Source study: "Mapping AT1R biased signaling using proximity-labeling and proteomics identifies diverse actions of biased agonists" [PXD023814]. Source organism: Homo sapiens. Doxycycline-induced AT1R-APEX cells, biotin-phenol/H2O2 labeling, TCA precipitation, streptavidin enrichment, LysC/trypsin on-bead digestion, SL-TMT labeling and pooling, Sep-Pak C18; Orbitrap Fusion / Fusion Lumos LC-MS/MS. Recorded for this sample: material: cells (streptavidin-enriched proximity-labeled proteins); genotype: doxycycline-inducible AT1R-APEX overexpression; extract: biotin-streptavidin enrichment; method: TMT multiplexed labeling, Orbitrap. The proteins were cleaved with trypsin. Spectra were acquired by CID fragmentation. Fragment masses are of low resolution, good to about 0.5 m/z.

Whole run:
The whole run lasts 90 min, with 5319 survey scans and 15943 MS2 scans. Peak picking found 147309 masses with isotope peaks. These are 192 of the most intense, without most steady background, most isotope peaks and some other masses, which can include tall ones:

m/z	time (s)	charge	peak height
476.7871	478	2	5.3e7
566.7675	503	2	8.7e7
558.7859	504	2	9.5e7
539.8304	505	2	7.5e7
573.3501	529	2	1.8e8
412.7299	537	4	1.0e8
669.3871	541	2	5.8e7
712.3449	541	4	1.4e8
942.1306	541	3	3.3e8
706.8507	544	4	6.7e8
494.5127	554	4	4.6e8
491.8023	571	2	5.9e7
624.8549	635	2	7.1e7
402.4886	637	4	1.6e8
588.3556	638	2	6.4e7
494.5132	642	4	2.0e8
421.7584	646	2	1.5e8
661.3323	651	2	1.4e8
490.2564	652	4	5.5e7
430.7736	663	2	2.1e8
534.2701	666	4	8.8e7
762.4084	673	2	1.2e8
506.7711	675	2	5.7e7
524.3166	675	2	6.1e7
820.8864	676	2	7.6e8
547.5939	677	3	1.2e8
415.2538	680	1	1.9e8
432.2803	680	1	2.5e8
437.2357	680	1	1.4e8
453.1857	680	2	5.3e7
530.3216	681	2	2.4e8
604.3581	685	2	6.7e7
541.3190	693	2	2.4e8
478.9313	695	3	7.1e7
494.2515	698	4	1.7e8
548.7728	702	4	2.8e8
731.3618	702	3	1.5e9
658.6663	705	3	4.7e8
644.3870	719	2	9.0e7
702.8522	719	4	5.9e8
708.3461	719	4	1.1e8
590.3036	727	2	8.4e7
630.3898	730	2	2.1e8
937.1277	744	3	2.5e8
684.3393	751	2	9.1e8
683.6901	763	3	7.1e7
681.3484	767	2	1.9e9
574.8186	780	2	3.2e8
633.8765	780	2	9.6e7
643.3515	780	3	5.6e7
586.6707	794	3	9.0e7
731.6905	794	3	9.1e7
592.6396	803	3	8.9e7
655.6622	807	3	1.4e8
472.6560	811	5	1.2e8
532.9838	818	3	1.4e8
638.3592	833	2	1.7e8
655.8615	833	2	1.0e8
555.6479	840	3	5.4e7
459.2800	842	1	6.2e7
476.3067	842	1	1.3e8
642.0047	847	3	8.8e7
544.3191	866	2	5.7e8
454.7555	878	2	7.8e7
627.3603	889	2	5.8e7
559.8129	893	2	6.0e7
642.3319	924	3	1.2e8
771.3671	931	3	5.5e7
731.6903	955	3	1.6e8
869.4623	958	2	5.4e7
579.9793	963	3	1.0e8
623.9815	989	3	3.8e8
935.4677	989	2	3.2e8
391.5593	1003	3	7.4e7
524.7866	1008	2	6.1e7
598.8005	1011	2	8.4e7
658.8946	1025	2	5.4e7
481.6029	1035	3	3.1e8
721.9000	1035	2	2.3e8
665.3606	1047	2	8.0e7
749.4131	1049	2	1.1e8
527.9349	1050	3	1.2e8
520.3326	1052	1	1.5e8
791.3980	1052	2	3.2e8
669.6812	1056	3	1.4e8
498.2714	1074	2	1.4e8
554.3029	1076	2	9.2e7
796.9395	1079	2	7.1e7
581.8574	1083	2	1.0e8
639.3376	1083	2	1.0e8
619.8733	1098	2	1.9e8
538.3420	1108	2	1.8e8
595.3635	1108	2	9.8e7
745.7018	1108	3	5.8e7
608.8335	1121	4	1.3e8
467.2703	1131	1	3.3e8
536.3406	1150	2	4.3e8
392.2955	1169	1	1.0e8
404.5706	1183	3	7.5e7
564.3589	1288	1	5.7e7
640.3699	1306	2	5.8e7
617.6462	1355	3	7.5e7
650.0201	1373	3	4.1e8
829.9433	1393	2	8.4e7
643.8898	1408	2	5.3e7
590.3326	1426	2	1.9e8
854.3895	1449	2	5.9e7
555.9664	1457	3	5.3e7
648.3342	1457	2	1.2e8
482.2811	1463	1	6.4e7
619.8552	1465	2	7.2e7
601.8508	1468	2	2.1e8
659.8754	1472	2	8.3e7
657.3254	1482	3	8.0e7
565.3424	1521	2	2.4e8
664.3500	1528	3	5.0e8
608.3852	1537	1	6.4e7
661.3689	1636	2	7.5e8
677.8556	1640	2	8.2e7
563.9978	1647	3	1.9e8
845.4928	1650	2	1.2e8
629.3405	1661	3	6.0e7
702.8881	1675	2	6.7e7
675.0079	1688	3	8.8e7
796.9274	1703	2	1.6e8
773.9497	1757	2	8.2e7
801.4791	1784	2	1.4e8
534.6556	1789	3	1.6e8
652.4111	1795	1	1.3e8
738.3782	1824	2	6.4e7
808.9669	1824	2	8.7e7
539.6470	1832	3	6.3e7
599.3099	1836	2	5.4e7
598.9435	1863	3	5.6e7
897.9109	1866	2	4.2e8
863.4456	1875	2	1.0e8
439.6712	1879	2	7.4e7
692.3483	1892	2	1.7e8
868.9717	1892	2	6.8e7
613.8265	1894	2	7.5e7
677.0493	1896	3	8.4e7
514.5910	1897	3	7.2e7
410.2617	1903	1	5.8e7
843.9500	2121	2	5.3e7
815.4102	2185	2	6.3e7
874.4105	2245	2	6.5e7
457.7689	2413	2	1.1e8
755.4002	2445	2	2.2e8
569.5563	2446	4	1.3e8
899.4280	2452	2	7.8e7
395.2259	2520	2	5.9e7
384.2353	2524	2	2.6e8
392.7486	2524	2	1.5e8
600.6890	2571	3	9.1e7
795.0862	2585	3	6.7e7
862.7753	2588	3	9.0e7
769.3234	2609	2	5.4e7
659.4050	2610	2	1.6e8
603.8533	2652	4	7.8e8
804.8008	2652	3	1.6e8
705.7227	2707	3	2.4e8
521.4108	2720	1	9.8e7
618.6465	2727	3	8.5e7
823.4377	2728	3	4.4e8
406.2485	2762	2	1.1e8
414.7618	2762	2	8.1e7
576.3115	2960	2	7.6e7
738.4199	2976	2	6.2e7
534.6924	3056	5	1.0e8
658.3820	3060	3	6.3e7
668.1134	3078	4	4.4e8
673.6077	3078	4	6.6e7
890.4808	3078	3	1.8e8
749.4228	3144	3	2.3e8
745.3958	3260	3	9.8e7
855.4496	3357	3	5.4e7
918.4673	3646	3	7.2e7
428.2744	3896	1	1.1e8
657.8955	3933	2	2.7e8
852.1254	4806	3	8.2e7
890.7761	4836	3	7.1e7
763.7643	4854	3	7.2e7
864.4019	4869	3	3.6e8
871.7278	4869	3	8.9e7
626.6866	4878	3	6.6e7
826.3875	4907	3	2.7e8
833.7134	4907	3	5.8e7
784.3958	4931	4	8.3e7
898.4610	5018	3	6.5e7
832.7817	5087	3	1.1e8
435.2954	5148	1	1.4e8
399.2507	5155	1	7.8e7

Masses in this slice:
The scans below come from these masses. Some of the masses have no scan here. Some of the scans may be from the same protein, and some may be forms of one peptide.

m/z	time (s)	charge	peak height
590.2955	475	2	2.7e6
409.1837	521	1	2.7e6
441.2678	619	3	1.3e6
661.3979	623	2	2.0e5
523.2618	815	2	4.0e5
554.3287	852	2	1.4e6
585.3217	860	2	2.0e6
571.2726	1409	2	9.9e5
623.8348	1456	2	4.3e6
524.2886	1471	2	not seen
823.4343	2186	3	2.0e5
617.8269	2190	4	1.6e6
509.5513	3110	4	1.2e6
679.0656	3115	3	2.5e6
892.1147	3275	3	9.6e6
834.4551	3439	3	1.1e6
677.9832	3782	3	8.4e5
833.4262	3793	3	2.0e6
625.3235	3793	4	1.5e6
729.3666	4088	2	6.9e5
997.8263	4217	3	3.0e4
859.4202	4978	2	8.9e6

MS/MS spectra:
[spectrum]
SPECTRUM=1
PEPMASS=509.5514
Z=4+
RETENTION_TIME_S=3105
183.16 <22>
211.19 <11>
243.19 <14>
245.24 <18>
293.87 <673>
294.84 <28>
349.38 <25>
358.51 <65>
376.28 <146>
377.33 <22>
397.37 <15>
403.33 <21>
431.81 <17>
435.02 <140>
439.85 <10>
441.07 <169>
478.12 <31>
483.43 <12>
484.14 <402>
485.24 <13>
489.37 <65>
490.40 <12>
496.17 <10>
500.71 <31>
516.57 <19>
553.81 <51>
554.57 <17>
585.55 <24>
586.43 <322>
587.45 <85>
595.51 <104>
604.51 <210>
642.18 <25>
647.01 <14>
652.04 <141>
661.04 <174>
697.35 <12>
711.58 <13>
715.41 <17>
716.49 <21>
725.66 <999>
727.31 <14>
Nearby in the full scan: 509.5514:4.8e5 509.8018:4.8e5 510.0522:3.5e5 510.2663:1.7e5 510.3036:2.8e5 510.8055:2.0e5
Best hit: (tmt)-HTPDVVLDTLEPLK(tmt)
Match confidence: 99%
Also possible: none found
Source protein: SLIT-ROBO Rho GTPase-activating protein 2 (SRGAP2, O75044)
Matched peaks: y3++ at 293.87, y1 at 376.28, y1 iso1 at 377.33, y2 at 489.37, y2 iso1 at 490.40, b8++ at 553.81, y3 at 586.43, y3 iso1 at 587.45, b9-H2O++ at 595.51, b9++ at 604.51, b10-H2O++ at 652.04, b10++ at 661.04, b11-H2O++ at 716.49, b11++ at 725.66

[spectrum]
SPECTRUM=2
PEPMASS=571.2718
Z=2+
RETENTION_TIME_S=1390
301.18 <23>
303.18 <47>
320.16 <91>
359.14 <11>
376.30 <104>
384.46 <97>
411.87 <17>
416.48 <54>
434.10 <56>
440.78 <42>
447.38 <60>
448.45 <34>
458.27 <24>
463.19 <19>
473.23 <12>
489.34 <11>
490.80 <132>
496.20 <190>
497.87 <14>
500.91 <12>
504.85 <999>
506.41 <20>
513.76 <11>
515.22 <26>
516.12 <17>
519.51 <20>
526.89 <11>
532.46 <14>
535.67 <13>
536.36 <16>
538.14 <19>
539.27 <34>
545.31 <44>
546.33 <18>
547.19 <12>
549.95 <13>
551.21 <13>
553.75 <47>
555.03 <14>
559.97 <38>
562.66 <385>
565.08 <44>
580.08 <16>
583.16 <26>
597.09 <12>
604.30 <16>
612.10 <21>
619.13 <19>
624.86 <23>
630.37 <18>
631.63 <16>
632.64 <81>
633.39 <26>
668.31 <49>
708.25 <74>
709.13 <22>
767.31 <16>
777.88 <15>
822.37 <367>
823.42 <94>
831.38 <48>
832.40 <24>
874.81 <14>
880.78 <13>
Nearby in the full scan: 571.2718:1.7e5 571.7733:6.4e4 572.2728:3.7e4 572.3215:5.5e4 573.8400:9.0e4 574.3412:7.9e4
Best hit: (tmt)-EVSYNWD
Match confidence: 95%
Also possible: none found
Source protein: Insulin receptor substrate 4 (IRS4, O14654)
Matched peaks: y2 at 320.16, y3 at 434.10, b2 at 458.27, b3 at 545.31, b3 iso1 at 546.33, precursor-H2O++ at 562.66, b4 at 708.25, b4 iso1 at 709.13, b5 at 822.37, b5 iso1 at 823.42

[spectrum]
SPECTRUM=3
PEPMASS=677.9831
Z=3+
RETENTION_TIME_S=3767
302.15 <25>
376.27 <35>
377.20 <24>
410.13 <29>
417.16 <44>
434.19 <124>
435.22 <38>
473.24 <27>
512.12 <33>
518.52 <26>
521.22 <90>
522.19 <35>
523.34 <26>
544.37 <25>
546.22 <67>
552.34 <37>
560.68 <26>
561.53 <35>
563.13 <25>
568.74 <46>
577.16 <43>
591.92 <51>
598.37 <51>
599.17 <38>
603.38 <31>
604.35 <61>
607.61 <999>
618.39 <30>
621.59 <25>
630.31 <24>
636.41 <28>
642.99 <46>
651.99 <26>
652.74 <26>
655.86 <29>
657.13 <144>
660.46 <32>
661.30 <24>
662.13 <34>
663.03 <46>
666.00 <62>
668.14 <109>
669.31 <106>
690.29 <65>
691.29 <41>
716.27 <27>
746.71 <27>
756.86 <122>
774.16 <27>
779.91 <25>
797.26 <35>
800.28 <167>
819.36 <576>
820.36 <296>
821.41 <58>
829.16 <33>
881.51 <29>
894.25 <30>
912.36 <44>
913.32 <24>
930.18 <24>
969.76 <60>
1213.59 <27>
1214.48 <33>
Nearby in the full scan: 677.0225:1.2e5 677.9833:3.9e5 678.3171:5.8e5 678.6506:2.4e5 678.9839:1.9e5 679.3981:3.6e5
Best hit: (tmt)-MDTLEPFGDEFSGMAR
Match confidence: 99%
Also possible: none found
Source protein: Semaphorin-6A (SEMA6A, Q9H2E6)
Matched peaks: y4-NH3 at 417.16, y4 at 434.19, y4 iso1 at 435.22, y5 at 521.22, y5 iso1 at 522.19, b3 at 577.16, y11++ at 607.61, y6 at 668.14, b4 at 690.29, y7 at 797.26, b12++ at 800.28, b5 at 819.36, b5 iso1 at 820.36, y8 at 912.36, y8 iso1 at 913.32, y11 at 1213.59

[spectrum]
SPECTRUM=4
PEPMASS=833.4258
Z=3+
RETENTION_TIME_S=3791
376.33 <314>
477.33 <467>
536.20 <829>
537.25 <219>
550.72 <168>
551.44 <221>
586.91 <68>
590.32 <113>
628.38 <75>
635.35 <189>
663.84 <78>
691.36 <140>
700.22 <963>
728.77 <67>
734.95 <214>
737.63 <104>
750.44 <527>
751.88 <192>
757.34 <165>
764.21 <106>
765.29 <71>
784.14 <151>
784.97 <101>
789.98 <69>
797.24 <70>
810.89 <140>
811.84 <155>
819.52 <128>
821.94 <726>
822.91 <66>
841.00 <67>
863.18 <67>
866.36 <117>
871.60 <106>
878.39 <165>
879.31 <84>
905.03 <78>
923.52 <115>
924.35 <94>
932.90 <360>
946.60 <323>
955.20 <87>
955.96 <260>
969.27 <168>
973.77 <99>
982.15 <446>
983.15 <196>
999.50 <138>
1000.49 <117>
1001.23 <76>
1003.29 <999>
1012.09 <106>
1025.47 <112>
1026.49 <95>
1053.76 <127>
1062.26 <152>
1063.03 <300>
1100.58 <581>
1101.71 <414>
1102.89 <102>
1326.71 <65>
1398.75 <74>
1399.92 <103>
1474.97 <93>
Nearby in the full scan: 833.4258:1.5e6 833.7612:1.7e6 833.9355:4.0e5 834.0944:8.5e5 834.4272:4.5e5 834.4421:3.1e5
Best hit: (tmt)-DGLLENQTPEFFQDVC(cam)K(tmt)
Match confidence: 99%
Also possible: none found
Source protein: Fatty acid synthase (FASN, P49327)
Matched peaks: y1 at 376.33, y2 at 536.20, y2 iso1 at 537.25, b8++ at 550.72, y7++ at 586.91, b9-H2O++ at 590.32, b4 at 628.38, y3 at 635.35, b10++ at 663.84, y9++ at 700.22, b11++ at 737.63, y4 or y10++ at 750.44, b5 at 757.34, b12++ at 810.89, y12++ or b6 at 871.60, y5 at 878.39, y5 iso1 at 879.31, b14-H2O++ at 923.52, b14++ at 932.90, b15++ at 982.15, b7 at 999.50, y6 at 1025.47, b16++ at 1062.26, b8 at 1100.58, b8 iso1 at 1101.71, b10 at 1326.71, y9 at 1398.75

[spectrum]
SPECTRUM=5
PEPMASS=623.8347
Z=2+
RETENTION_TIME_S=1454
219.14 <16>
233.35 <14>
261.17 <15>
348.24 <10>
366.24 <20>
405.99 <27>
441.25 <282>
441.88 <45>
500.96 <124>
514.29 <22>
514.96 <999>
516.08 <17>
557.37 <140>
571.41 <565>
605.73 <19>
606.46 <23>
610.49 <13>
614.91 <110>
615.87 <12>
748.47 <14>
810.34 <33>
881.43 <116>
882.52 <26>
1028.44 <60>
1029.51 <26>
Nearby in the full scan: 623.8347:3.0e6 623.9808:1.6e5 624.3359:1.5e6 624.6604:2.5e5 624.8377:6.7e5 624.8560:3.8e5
Best hit: (tmt)-HSQDLAFLS
Match confidence: 99%
Also possible: none found
Source protein: Fatty acid synthase (FASN, P49327)
Matched peaks: y2 at 219.14, y3 at 366.24, b5++ at 405.99, b6++ at 441.25, b7++ at 514.96, b8++ at 571.41, precursor-H2O++ at 614.91, b5 at 810.34, b6 at 881.43, b6 iso1 at 882.52, b7 at 1028.44, b7 iso1 at 1029.51

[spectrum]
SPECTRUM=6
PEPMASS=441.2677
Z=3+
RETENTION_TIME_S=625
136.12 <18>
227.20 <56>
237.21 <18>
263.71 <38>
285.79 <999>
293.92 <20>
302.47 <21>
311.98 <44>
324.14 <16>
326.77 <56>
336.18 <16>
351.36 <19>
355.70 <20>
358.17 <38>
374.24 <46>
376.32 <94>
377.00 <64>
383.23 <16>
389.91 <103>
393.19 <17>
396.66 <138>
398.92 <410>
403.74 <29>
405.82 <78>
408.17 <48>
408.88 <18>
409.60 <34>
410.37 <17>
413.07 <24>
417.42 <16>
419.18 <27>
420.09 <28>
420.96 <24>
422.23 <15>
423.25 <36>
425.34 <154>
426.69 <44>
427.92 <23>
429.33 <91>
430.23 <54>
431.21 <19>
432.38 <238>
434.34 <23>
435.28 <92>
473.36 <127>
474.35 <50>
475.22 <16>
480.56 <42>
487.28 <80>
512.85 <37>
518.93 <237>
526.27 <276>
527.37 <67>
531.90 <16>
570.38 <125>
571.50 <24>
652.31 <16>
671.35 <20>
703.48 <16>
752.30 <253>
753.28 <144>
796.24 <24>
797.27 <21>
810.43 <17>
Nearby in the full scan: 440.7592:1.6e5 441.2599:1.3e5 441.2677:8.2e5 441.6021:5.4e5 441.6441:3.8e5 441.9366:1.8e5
Best hit: (tmt)-QPAPEPPK(tmt)
Match confidence: 99%
Also possible: none found
Source protein: Serine/arginine repetitive matrix protein 2 (SRRM2, Q9UQ35)
Matched peaks: y3++ at 285.79, y1 at 376.32, y5-H2O++ at 389.91, y5++ at 398.92, b6++ or y6-H2O++ at 425.34, y6++ at 434.34, precursor-H2O+++ at 435.28, y2 at 473.36, y2 iso1 at 474.35, b3 at 526.27, b3 iso1 at 527.37, y3 at 570.38, y3 iso1 at 571.50, b5 at 752.30, b5 iso1 at 753.28

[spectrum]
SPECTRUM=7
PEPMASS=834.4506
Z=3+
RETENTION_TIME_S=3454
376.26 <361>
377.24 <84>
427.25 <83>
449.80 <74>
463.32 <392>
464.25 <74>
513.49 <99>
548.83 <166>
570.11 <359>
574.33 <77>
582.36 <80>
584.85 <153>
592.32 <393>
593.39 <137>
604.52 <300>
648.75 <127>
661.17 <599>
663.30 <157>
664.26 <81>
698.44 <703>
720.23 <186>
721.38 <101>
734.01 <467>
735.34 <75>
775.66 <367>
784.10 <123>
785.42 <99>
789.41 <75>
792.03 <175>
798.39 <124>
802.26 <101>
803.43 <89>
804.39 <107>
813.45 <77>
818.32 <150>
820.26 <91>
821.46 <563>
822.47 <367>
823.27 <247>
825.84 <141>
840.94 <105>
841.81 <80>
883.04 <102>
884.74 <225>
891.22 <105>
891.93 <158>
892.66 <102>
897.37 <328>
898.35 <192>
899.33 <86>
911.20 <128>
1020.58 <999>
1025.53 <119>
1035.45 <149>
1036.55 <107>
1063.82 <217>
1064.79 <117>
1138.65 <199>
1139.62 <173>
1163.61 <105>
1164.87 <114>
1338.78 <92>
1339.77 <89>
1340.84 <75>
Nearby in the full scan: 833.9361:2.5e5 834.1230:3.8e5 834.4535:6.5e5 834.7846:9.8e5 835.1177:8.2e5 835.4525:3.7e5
Best hit: (tmt)-EPNPMVQLSIQDVTQESK(tmt)
Match confidence: 99%
Also possible: none found
Source protein: Extended synaptotagmin-1 (ESYT1, Q9BSJ8)
Matched peaks: y1 at 376.26, y1 iso1 at 377.24, y2 at 463.32, y2 iso1 at 464.25, y3-H2O at 574.33, y8++ at 582.36, y3 at 592.32, y3 iso1 at 593.39, b9-H2O++ at 604.52, b11++ at 734.01, b5 at 798.39, y5-NH3 at 804.39, y5 at 821.46, y5 iso1 at 822.47, b13++ at 840.94, b14++ at 891.93, b6 at 897.37, b6 iso1 at 898.35, b7 at 1025.53, y7 at 1035.45, y7 iso1 at 1036.55, b17++ or y17-NH3++ at 1063.82, b8 at 1138.65, b8 iso1 at 1139.62, y8 at 1163.61, b10 at 1338.78, b10 iso1 at 1339.77

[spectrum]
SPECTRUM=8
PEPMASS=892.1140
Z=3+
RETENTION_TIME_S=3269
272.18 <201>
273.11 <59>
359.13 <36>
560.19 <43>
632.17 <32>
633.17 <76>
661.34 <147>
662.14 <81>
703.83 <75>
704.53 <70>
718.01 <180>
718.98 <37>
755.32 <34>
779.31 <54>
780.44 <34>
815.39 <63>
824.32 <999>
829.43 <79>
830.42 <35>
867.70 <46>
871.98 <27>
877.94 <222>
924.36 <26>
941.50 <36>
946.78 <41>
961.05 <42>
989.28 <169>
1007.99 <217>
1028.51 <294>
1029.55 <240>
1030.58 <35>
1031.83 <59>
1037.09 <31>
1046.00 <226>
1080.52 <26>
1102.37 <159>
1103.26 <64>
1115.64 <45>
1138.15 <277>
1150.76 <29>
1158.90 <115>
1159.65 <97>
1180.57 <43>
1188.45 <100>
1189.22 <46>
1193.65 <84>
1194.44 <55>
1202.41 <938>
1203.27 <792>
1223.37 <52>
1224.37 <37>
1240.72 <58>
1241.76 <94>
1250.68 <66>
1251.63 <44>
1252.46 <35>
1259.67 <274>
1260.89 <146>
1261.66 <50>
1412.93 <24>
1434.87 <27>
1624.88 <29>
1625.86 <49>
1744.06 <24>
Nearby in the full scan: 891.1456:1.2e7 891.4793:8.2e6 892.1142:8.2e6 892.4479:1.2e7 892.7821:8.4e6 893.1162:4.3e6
Best hit: (tmt)-ESNTPAPSTQGLPDSWGIIAEPR, carrying a sodium ion in place of a proton (+21.982 Da) at an undetermined site
Match confidence: 40%
Also possible: none found
Source protein: Insulin receptor substrate 4 (IRS4, O14654), if the peptide is right
Matched peaks: y2 at 272.18, b1 at 359.13, b3 at 560.19, b4 at 661.34, b4 iso1 at 662.14, b14++ at 824.32, b6 at 829.43, b6 iso1 at 830.42, b15++ at 867.70, y8 at 941.50, b17++ at 989.28, y19++ at 1007.99, y9 at 1028.51, y9 iso1 at 1029.55, b18++ at 1046.00, b19++ at 1102.37, y22++ at 1158.90, b21++ at 1202.41, b22-H2O++ at 1241.76, b22++ at 1250.68

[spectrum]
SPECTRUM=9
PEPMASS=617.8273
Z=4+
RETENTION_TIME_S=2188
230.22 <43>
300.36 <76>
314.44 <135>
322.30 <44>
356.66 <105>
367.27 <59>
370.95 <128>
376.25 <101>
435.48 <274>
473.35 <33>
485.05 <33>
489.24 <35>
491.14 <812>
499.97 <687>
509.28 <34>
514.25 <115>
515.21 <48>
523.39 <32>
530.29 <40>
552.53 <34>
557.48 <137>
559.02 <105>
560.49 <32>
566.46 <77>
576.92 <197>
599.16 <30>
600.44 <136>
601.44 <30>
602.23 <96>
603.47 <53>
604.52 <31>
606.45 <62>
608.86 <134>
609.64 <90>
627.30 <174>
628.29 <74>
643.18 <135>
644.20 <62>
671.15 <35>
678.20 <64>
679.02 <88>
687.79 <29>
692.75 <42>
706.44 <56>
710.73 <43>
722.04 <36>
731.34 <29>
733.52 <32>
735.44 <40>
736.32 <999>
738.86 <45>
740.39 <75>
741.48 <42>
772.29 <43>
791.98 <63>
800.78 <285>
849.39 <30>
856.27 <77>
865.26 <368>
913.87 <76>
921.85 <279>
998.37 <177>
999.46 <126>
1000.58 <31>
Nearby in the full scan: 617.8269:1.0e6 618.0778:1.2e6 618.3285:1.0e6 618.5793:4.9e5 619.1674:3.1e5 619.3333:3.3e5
Best hit: (tmt)-HFLLEEDK(tmt)PEEPTAHAF
Match confidence: 99%
Also possible: none found
Source protein: Fatty acid synthase (FASN, P49327)
Matched peaks: b3++ at 314.44, b1 at 367.27, b4++ at 370.95, b5++ at 435.48, y11+++ or b8+++ at 491.14, y9++ or b6++ at 499.97, b2 at 514.25, b2 iso1 at 515.21, b7++ at 557.48, y13+++ at 576.92, b3 at 627.30, b3 iso1 at 628.29, y6 at 643.18, y6 iso1 at 644.20, y10++ at 678.20, y11++ or b8++ at 736.32, b4 at 740.39, b4 iso1 at 741.48, y7 at 772.29, y12++ at 800.78, y13++ at 865.26, y14++ at 921.85, y9 at 998.37, y9 iso1 at 999.46

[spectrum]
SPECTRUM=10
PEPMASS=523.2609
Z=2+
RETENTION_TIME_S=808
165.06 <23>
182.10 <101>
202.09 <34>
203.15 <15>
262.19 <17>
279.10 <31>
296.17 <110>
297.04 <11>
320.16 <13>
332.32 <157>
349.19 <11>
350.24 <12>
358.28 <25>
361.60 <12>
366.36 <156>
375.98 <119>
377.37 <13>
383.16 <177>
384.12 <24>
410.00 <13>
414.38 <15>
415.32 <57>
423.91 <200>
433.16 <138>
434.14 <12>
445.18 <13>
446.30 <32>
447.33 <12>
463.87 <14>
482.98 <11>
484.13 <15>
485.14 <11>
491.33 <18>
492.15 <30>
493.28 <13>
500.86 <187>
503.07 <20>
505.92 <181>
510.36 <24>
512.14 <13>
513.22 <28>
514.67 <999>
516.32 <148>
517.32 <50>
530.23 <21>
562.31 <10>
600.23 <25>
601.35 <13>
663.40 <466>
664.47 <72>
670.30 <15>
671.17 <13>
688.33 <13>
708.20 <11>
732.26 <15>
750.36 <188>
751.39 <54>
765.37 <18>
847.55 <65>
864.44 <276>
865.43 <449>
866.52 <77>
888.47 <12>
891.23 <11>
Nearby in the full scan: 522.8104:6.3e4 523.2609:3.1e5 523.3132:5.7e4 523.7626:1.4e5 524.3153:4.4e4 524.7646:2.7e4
Best hit: (tmt)-QSAFSNY
Match confidence: 99%
Also possible: none found
Source protein: Insulin receptor substrate 4 (IRS4, O14654)
Matched peaks: y1-NH3 at 165.06, y1 at 182.10, y2-NH3 at 279.10, y2 at 296.17, b1 at 358.28, y3 at 383.16, y3 iso1 at 384.12, y4-NH3 at 513.22, precursor-H2O++ at 514.67, b3 at 516.32, b3 iso1 at 517.32, y4 at 530.23, b4 at 663.40, b4 iso1 at 664.47, b5 at 750.36, b5 iso1 at 751.39, b6-NH3 at 847.55, b6 at 864.44

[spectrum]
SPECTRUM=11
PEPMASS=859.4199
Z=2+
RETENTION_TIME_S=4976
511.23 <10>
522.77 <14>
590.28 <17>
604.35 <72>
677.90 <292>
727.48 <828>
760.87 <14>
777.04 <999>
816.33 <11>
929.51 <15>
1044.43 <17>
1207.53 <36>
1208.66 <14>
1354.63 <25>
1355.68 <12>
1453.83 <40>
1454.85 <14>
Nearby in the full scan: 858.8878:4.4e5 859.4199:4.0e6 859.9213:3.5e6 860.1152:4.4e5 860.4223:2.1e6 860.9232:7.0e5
Best hit: (tmt)-EAC(cam)PELDYFVVF
Match confidence: 90%
Also possible: none found
Source protein: Fatty acid synthase (FASN, P49327)
Matched peaks: y4 at 511.23, b3 at 590.28, b8++ at 604.35, b9++ at 677.90, b5 at 816.33, b6 at 929.51, b7 at 1044.43, b8 at 1207.53, b8 iso1 at 1208.66, b9 at 1354.63, b9 iso1 at 1355.68, b10 at 1453.83, b10 iso1 at 1454.85

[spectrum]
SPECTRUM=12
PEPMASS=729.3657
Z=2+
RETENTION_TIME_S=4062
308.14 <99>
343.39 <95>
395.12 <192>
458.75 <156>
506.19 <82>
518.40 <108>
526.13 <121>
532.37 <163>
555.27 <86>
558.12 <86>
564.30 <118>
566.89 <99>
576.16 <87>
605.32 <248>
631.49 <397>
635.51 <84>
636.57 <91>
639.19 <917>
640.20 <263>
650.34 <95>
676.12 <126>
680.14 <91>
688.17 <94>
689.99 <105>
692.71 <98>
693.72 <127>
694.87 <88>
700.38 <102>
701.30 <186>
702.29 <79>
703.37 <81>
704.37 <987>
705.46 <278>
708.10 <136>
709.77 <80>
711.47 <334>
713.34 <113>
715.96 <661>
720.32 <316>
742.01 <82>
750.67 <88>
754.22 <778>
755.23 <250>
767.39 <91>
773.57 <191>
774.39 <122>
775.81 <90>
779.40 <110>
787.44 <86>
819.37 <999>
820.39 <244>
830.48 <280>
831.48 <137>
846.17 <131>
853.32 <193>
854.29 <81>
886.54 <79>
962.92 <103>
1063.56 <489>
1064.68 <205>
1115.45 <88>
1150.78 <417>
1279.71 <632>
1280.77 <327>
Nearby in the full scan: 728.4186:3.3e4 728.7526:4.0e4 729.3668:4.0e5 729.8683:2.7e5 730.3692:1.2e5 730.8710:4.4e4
Best hit: (tmt)-IYVVDPFSEC(cam)
Match confidence: 99%
Also possible: none found
Source protein: Insulin receptor substrate 4 (IRS4, O14654)
Matched peaks: y2 at 308.14, y3 at 395.12, b2 at 506.19, b3 at 605.32, y5 at 639.19, y5 iso1 at 640.20, b4 at 704.37, b4 iso1 at 705.46, precursor-H2O++ at 720.32, y6 at 754.22, y6 iso1 at 755.23, b5 at 819.37, b5 iso1 at 820.39, y7 at 853.32, y7 iso1 at 854.29, b7 at 1063.56, b7 iso1 at 1064.68, y9 at 1115.45, b8 at 1150.78, b9 at 1279.71, b9 iso1 at 1280.77

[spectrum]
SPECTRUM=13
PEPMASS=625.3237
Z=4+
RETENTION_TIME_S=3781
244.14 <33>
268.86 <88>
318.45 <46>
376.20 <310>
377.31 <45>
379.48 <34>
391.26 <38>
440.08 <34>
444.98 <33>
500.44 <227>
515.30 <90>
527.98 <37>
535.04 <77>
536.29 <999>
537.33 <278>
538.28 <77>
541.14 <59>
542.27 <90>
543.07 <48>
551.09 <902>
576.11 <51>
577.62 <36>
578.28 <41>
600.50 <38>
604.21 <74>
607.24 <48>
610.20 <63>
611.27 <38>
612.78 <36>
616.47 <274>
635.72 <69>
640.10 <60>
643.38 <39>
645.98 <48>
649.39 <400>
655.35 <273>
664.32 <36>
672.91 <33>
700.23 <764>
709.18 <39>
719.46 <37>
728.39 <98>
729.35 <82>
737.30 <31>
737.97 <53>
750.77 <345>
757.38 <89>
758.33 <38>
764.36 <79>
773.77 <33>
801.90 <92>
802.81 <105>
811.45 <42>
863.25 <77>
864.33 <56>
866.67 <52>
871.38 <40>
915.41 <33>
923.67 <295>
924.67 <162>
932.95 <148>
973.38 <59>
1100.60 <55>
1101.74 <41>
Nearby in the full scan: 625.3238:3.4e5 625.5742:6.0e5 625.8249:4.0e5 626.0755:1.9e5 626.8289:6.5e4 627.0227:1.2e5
The same neutral mass as scan 4, at another charge and at about the same time. The peaks in common include scan 4's b5, b8, b8++, b14++, y1, y2 and y9++.
Best hit: (tmt)-DGLLENQTPEFFQDVC(cam)K(tmt)
Match confidence: 99%
Also possible: none found
Source protein: Fatty acid synthase (FASN, P49327)
Matched peaks: y2++ at 268.86, y1 at 376.20, y1 iso1 at 377.31, b7++ at 500.44, b3 at 515.30, y2 at 536.29, y2 iso1 at 537.33, b8-H2O++ or b8-NH3++ at 542.27, b8++ at 551.09, y9++ at 700.23, b11-H2O++ at 728.39, y10++ at 750.77, b5 at 757.38, b5 iso1 at 758.33, b12-H2O++ at 801.90, b14-H2O++ at 923.67, b14++ at 932.95, b8 at 1100.60, b8 iso1 at 1101.74

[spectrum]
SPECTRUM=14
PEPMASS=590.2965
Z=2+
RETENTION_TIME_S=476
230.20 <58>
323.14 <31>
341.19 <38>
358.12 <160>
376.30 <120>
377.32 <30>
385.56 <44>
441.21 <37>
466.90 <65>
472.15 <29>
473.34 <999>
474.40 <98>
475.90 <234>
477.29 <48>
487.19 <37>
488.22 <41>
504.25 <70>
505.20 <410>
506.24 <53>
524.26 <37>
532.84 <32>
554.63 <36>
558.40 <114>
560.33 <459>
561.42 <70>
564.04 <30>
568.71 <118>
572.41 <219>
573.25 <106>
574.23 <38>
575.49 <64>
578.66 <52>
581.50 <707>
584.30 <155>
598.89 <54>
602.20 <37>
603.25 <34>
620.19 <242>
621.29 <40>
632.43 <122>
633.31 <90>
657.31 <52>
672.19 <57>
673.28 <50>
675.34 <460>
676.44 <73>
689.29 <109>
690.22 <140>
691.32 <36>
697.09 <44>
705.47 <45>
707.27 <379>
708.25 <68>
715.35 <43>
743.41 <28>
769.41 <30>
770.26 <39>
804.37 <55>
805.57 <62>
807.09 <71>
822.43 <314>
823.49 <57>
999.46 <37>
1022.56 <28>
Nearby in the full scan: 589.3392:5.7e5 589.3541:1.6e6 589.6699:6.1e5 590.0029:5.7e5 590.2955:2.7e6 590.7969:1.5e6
Best hit: DNQFDSPK(tmt)
Match confidence: 99%
Also possible: none found
Source protein: Insulin receptor substrate 4 (IRS4, O14654)
Matched peaks: b2 at 230.20, b3-NH3 at 341.19, b3 at 358.12, y1 at 376.30, y1 iso1 at 377.32, y2 at 473.34, y2 iso1 at 474.40, y6++ at 475.90, b4-H2O at 487.19, b4-NH3 at 488.22, b4 at 505.20, b4 iso1 at 506.24, y7++ at 532.84, y3 at 560.33, y3 iso1 at 561.42, precursor-H2O++ at 581.50, b5-H2O at 602.20, b5 at 620.19, b5 iso1 at 621.29, y4-H2O at 657.31, y4 at 675.34, y4 iso1 at 676.44, b6-H2O at 689.29, b6-NH3 at 690.22, b6-NH3 iso1 at 691.32, b6 at 707.27, b6 iso1 at 708.25, y5 at 822.43, y5 iso1 at 823.49

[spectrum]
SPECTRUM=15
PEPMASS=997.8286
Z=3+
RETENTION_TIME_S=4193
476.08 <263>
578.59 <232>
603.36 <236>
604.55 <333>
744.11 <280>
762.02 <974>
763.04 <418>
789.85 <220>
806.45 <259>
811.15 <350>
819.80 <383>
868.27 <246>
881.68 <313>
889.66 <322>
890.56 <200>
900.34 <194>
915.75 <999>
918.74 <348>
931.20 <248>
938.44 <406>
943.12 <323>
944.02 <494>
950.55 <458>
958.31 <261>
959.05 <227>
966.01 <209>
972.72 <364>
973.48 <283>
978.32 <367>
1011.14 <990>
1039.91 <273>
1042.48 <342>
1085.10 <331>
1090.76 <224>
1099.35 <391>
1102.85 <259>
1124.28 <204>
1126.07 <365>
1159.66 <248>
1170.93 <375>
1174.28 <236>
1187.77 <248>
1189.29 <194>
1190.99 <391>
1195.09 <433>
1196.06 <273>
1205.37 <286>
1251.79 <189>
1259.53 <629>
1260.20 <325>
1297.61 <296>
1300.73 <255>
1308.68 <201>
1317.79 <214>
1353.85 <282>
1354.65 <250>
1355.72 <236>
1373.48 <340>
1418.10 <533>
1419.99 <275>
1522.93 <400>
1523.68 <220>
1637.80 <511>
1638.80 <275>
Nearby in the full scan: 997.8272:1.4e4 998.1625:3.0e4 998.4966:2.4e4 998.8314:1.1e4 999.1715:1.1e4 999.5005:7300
Best hit: no reliable match

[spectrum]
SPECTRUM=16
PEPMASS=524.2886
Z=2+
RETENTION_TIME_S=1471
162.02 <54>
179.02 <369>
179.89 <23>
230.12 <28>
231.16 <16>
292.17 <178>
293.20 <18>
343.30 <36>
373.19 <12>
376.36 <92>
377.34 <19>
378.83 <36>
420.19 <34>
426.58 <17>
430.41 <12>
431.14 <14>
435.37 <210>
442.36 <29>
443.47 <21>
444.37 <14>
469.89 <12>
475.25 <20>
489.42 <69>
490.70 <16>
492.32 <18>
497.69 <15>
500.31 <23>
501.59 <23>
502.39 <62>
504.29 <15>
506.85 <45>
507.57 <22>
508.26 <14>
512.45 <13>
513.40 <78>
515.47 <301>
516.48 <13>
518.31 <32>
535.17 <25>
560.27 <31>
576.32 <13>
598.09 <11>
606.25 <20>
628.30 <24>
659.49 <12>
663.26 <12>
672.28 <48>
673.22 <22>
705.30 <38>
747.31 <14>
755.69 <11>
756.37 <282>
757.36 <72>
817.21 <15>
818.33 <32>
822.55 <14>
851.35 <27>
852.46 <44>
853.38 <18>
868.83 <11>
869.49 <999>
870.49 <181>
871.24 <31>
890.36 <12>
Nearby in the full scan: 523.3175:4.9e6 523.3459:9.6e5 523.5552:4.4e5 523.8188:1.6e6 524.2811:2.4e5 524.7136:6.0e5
Best hit: (tmt)-IVADQLC(cam)
Match confidence: 50%
Also possible: (tmt)-LVADQLC(cam), probability 50%
Source protein: Extended synaptotagmin-1 (ESYT1, Q9BSJ8) (or a close relative)
Matched peaks under the best match: y1-NH3 at 162.02, y1 at 179.02, y2 at 292.17, b1 at 343.30, y3 at 420.19, b2 at 442.36, b3 at 513.40, precursor-H2O++ at 515.47, y4 at 535.17, y5 at 606.25, b4 at 628.30, y6 at 705.30, b5 at 756.37, b5 iso1 at 757.36, b6-NH3 at 852.46, b6-NH3 iso1 at 853.38, b6 at 869.49, b6 iso1 at 870.49

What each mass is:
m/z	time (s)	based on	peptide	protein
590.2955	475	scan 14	DNQFDSPK(tmt)	IRS4
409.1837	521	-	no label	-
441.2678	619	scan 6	(tmt)-QPAPEPPK(tmt)	SRRM2
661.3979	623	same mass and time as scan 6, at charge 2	(tmt)-QPAPEPPK(tmt)	SRRM2
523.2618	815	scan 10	(tmt)-QSAFSNY	IRS4
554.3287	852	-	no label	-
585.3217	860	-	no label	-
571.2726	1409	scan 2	(tmt)-EVSYNWD	IRS4
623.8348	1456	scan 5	(tmt)-HSQDLAFLS	FASN
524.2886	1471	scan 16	(tmt)-IVADQLC(cam) (I or L uncertain)	ESYT1 (or a close relative)
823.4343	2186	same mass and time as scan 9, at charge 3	(tmt)-HFLLEEDK(tmt)PEEPTAHAF	FASN
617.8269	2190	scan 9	(tmt)-HFLLEEDK(tmt)PEEPTAHAF	FASN
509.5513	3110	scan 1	(tmt)-HTPDVVLDTLEPLK(tmt)	SRGAP2
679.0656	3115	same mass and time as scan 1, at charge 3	(tmt)-HTPDVVLDTLEPLK(tmt)	SRGAP2
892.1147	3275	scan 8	(tmt)-ESNTPAPSTQGLPDSWGIIAEPR, carrying a sodium ion in place of a proton (+21.982 Da) at an undetermined site (only a guess)	IRS4, if the peptide is right
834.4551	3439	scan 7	(tmt)-EPNPMVQLSIQDVTQESK(tmt)	ESYT1
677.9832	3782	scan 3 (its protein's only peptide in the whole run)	(tmt)-MDTLEPFGDEFSGMAR	SEMA6A (rests on one peptide)
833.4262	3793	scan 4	(tmt)-DGLLENQTPEFFQDVC(cam)K(tmt)	FASN
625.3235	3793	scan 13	(tmt)-DGLLENQTPEFFQDVC(cam)K(tmt)	FASN
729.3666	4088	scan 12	(tmt)-IYVVDPFSEC(cam)	IRS4
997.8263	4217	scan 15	no label	-
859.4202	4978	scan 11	(tmt)-EAC(cam)PELDYFVVF	FASN

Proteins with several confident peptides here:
- Scans 2, 10, 12 and 14: 4 peptides of Insulin receptor substrate 4 (IRS4, O14654). These scans cover residues 844-850, 953-959, 1045-1054 and 1247-1254 of its 1257 residues. Scan 8 may belong here too.
- Scans 4, 5, 9, 11 and 13: 4 peptides of Fatty acid synthase (FASN, P49327). These scans cover residues 444-452, 1516-1532, 1977-1993 and 2008-2019 of its 2511 residues.
- Scans 7 and 16: 2 peptides of Extended synaptotagmin-1 (ESYT1, Q9BSJ8). These scans cover residues 498-515 and 884-890 of its 1104 residues. 1 of the peptides could also come from a close relative.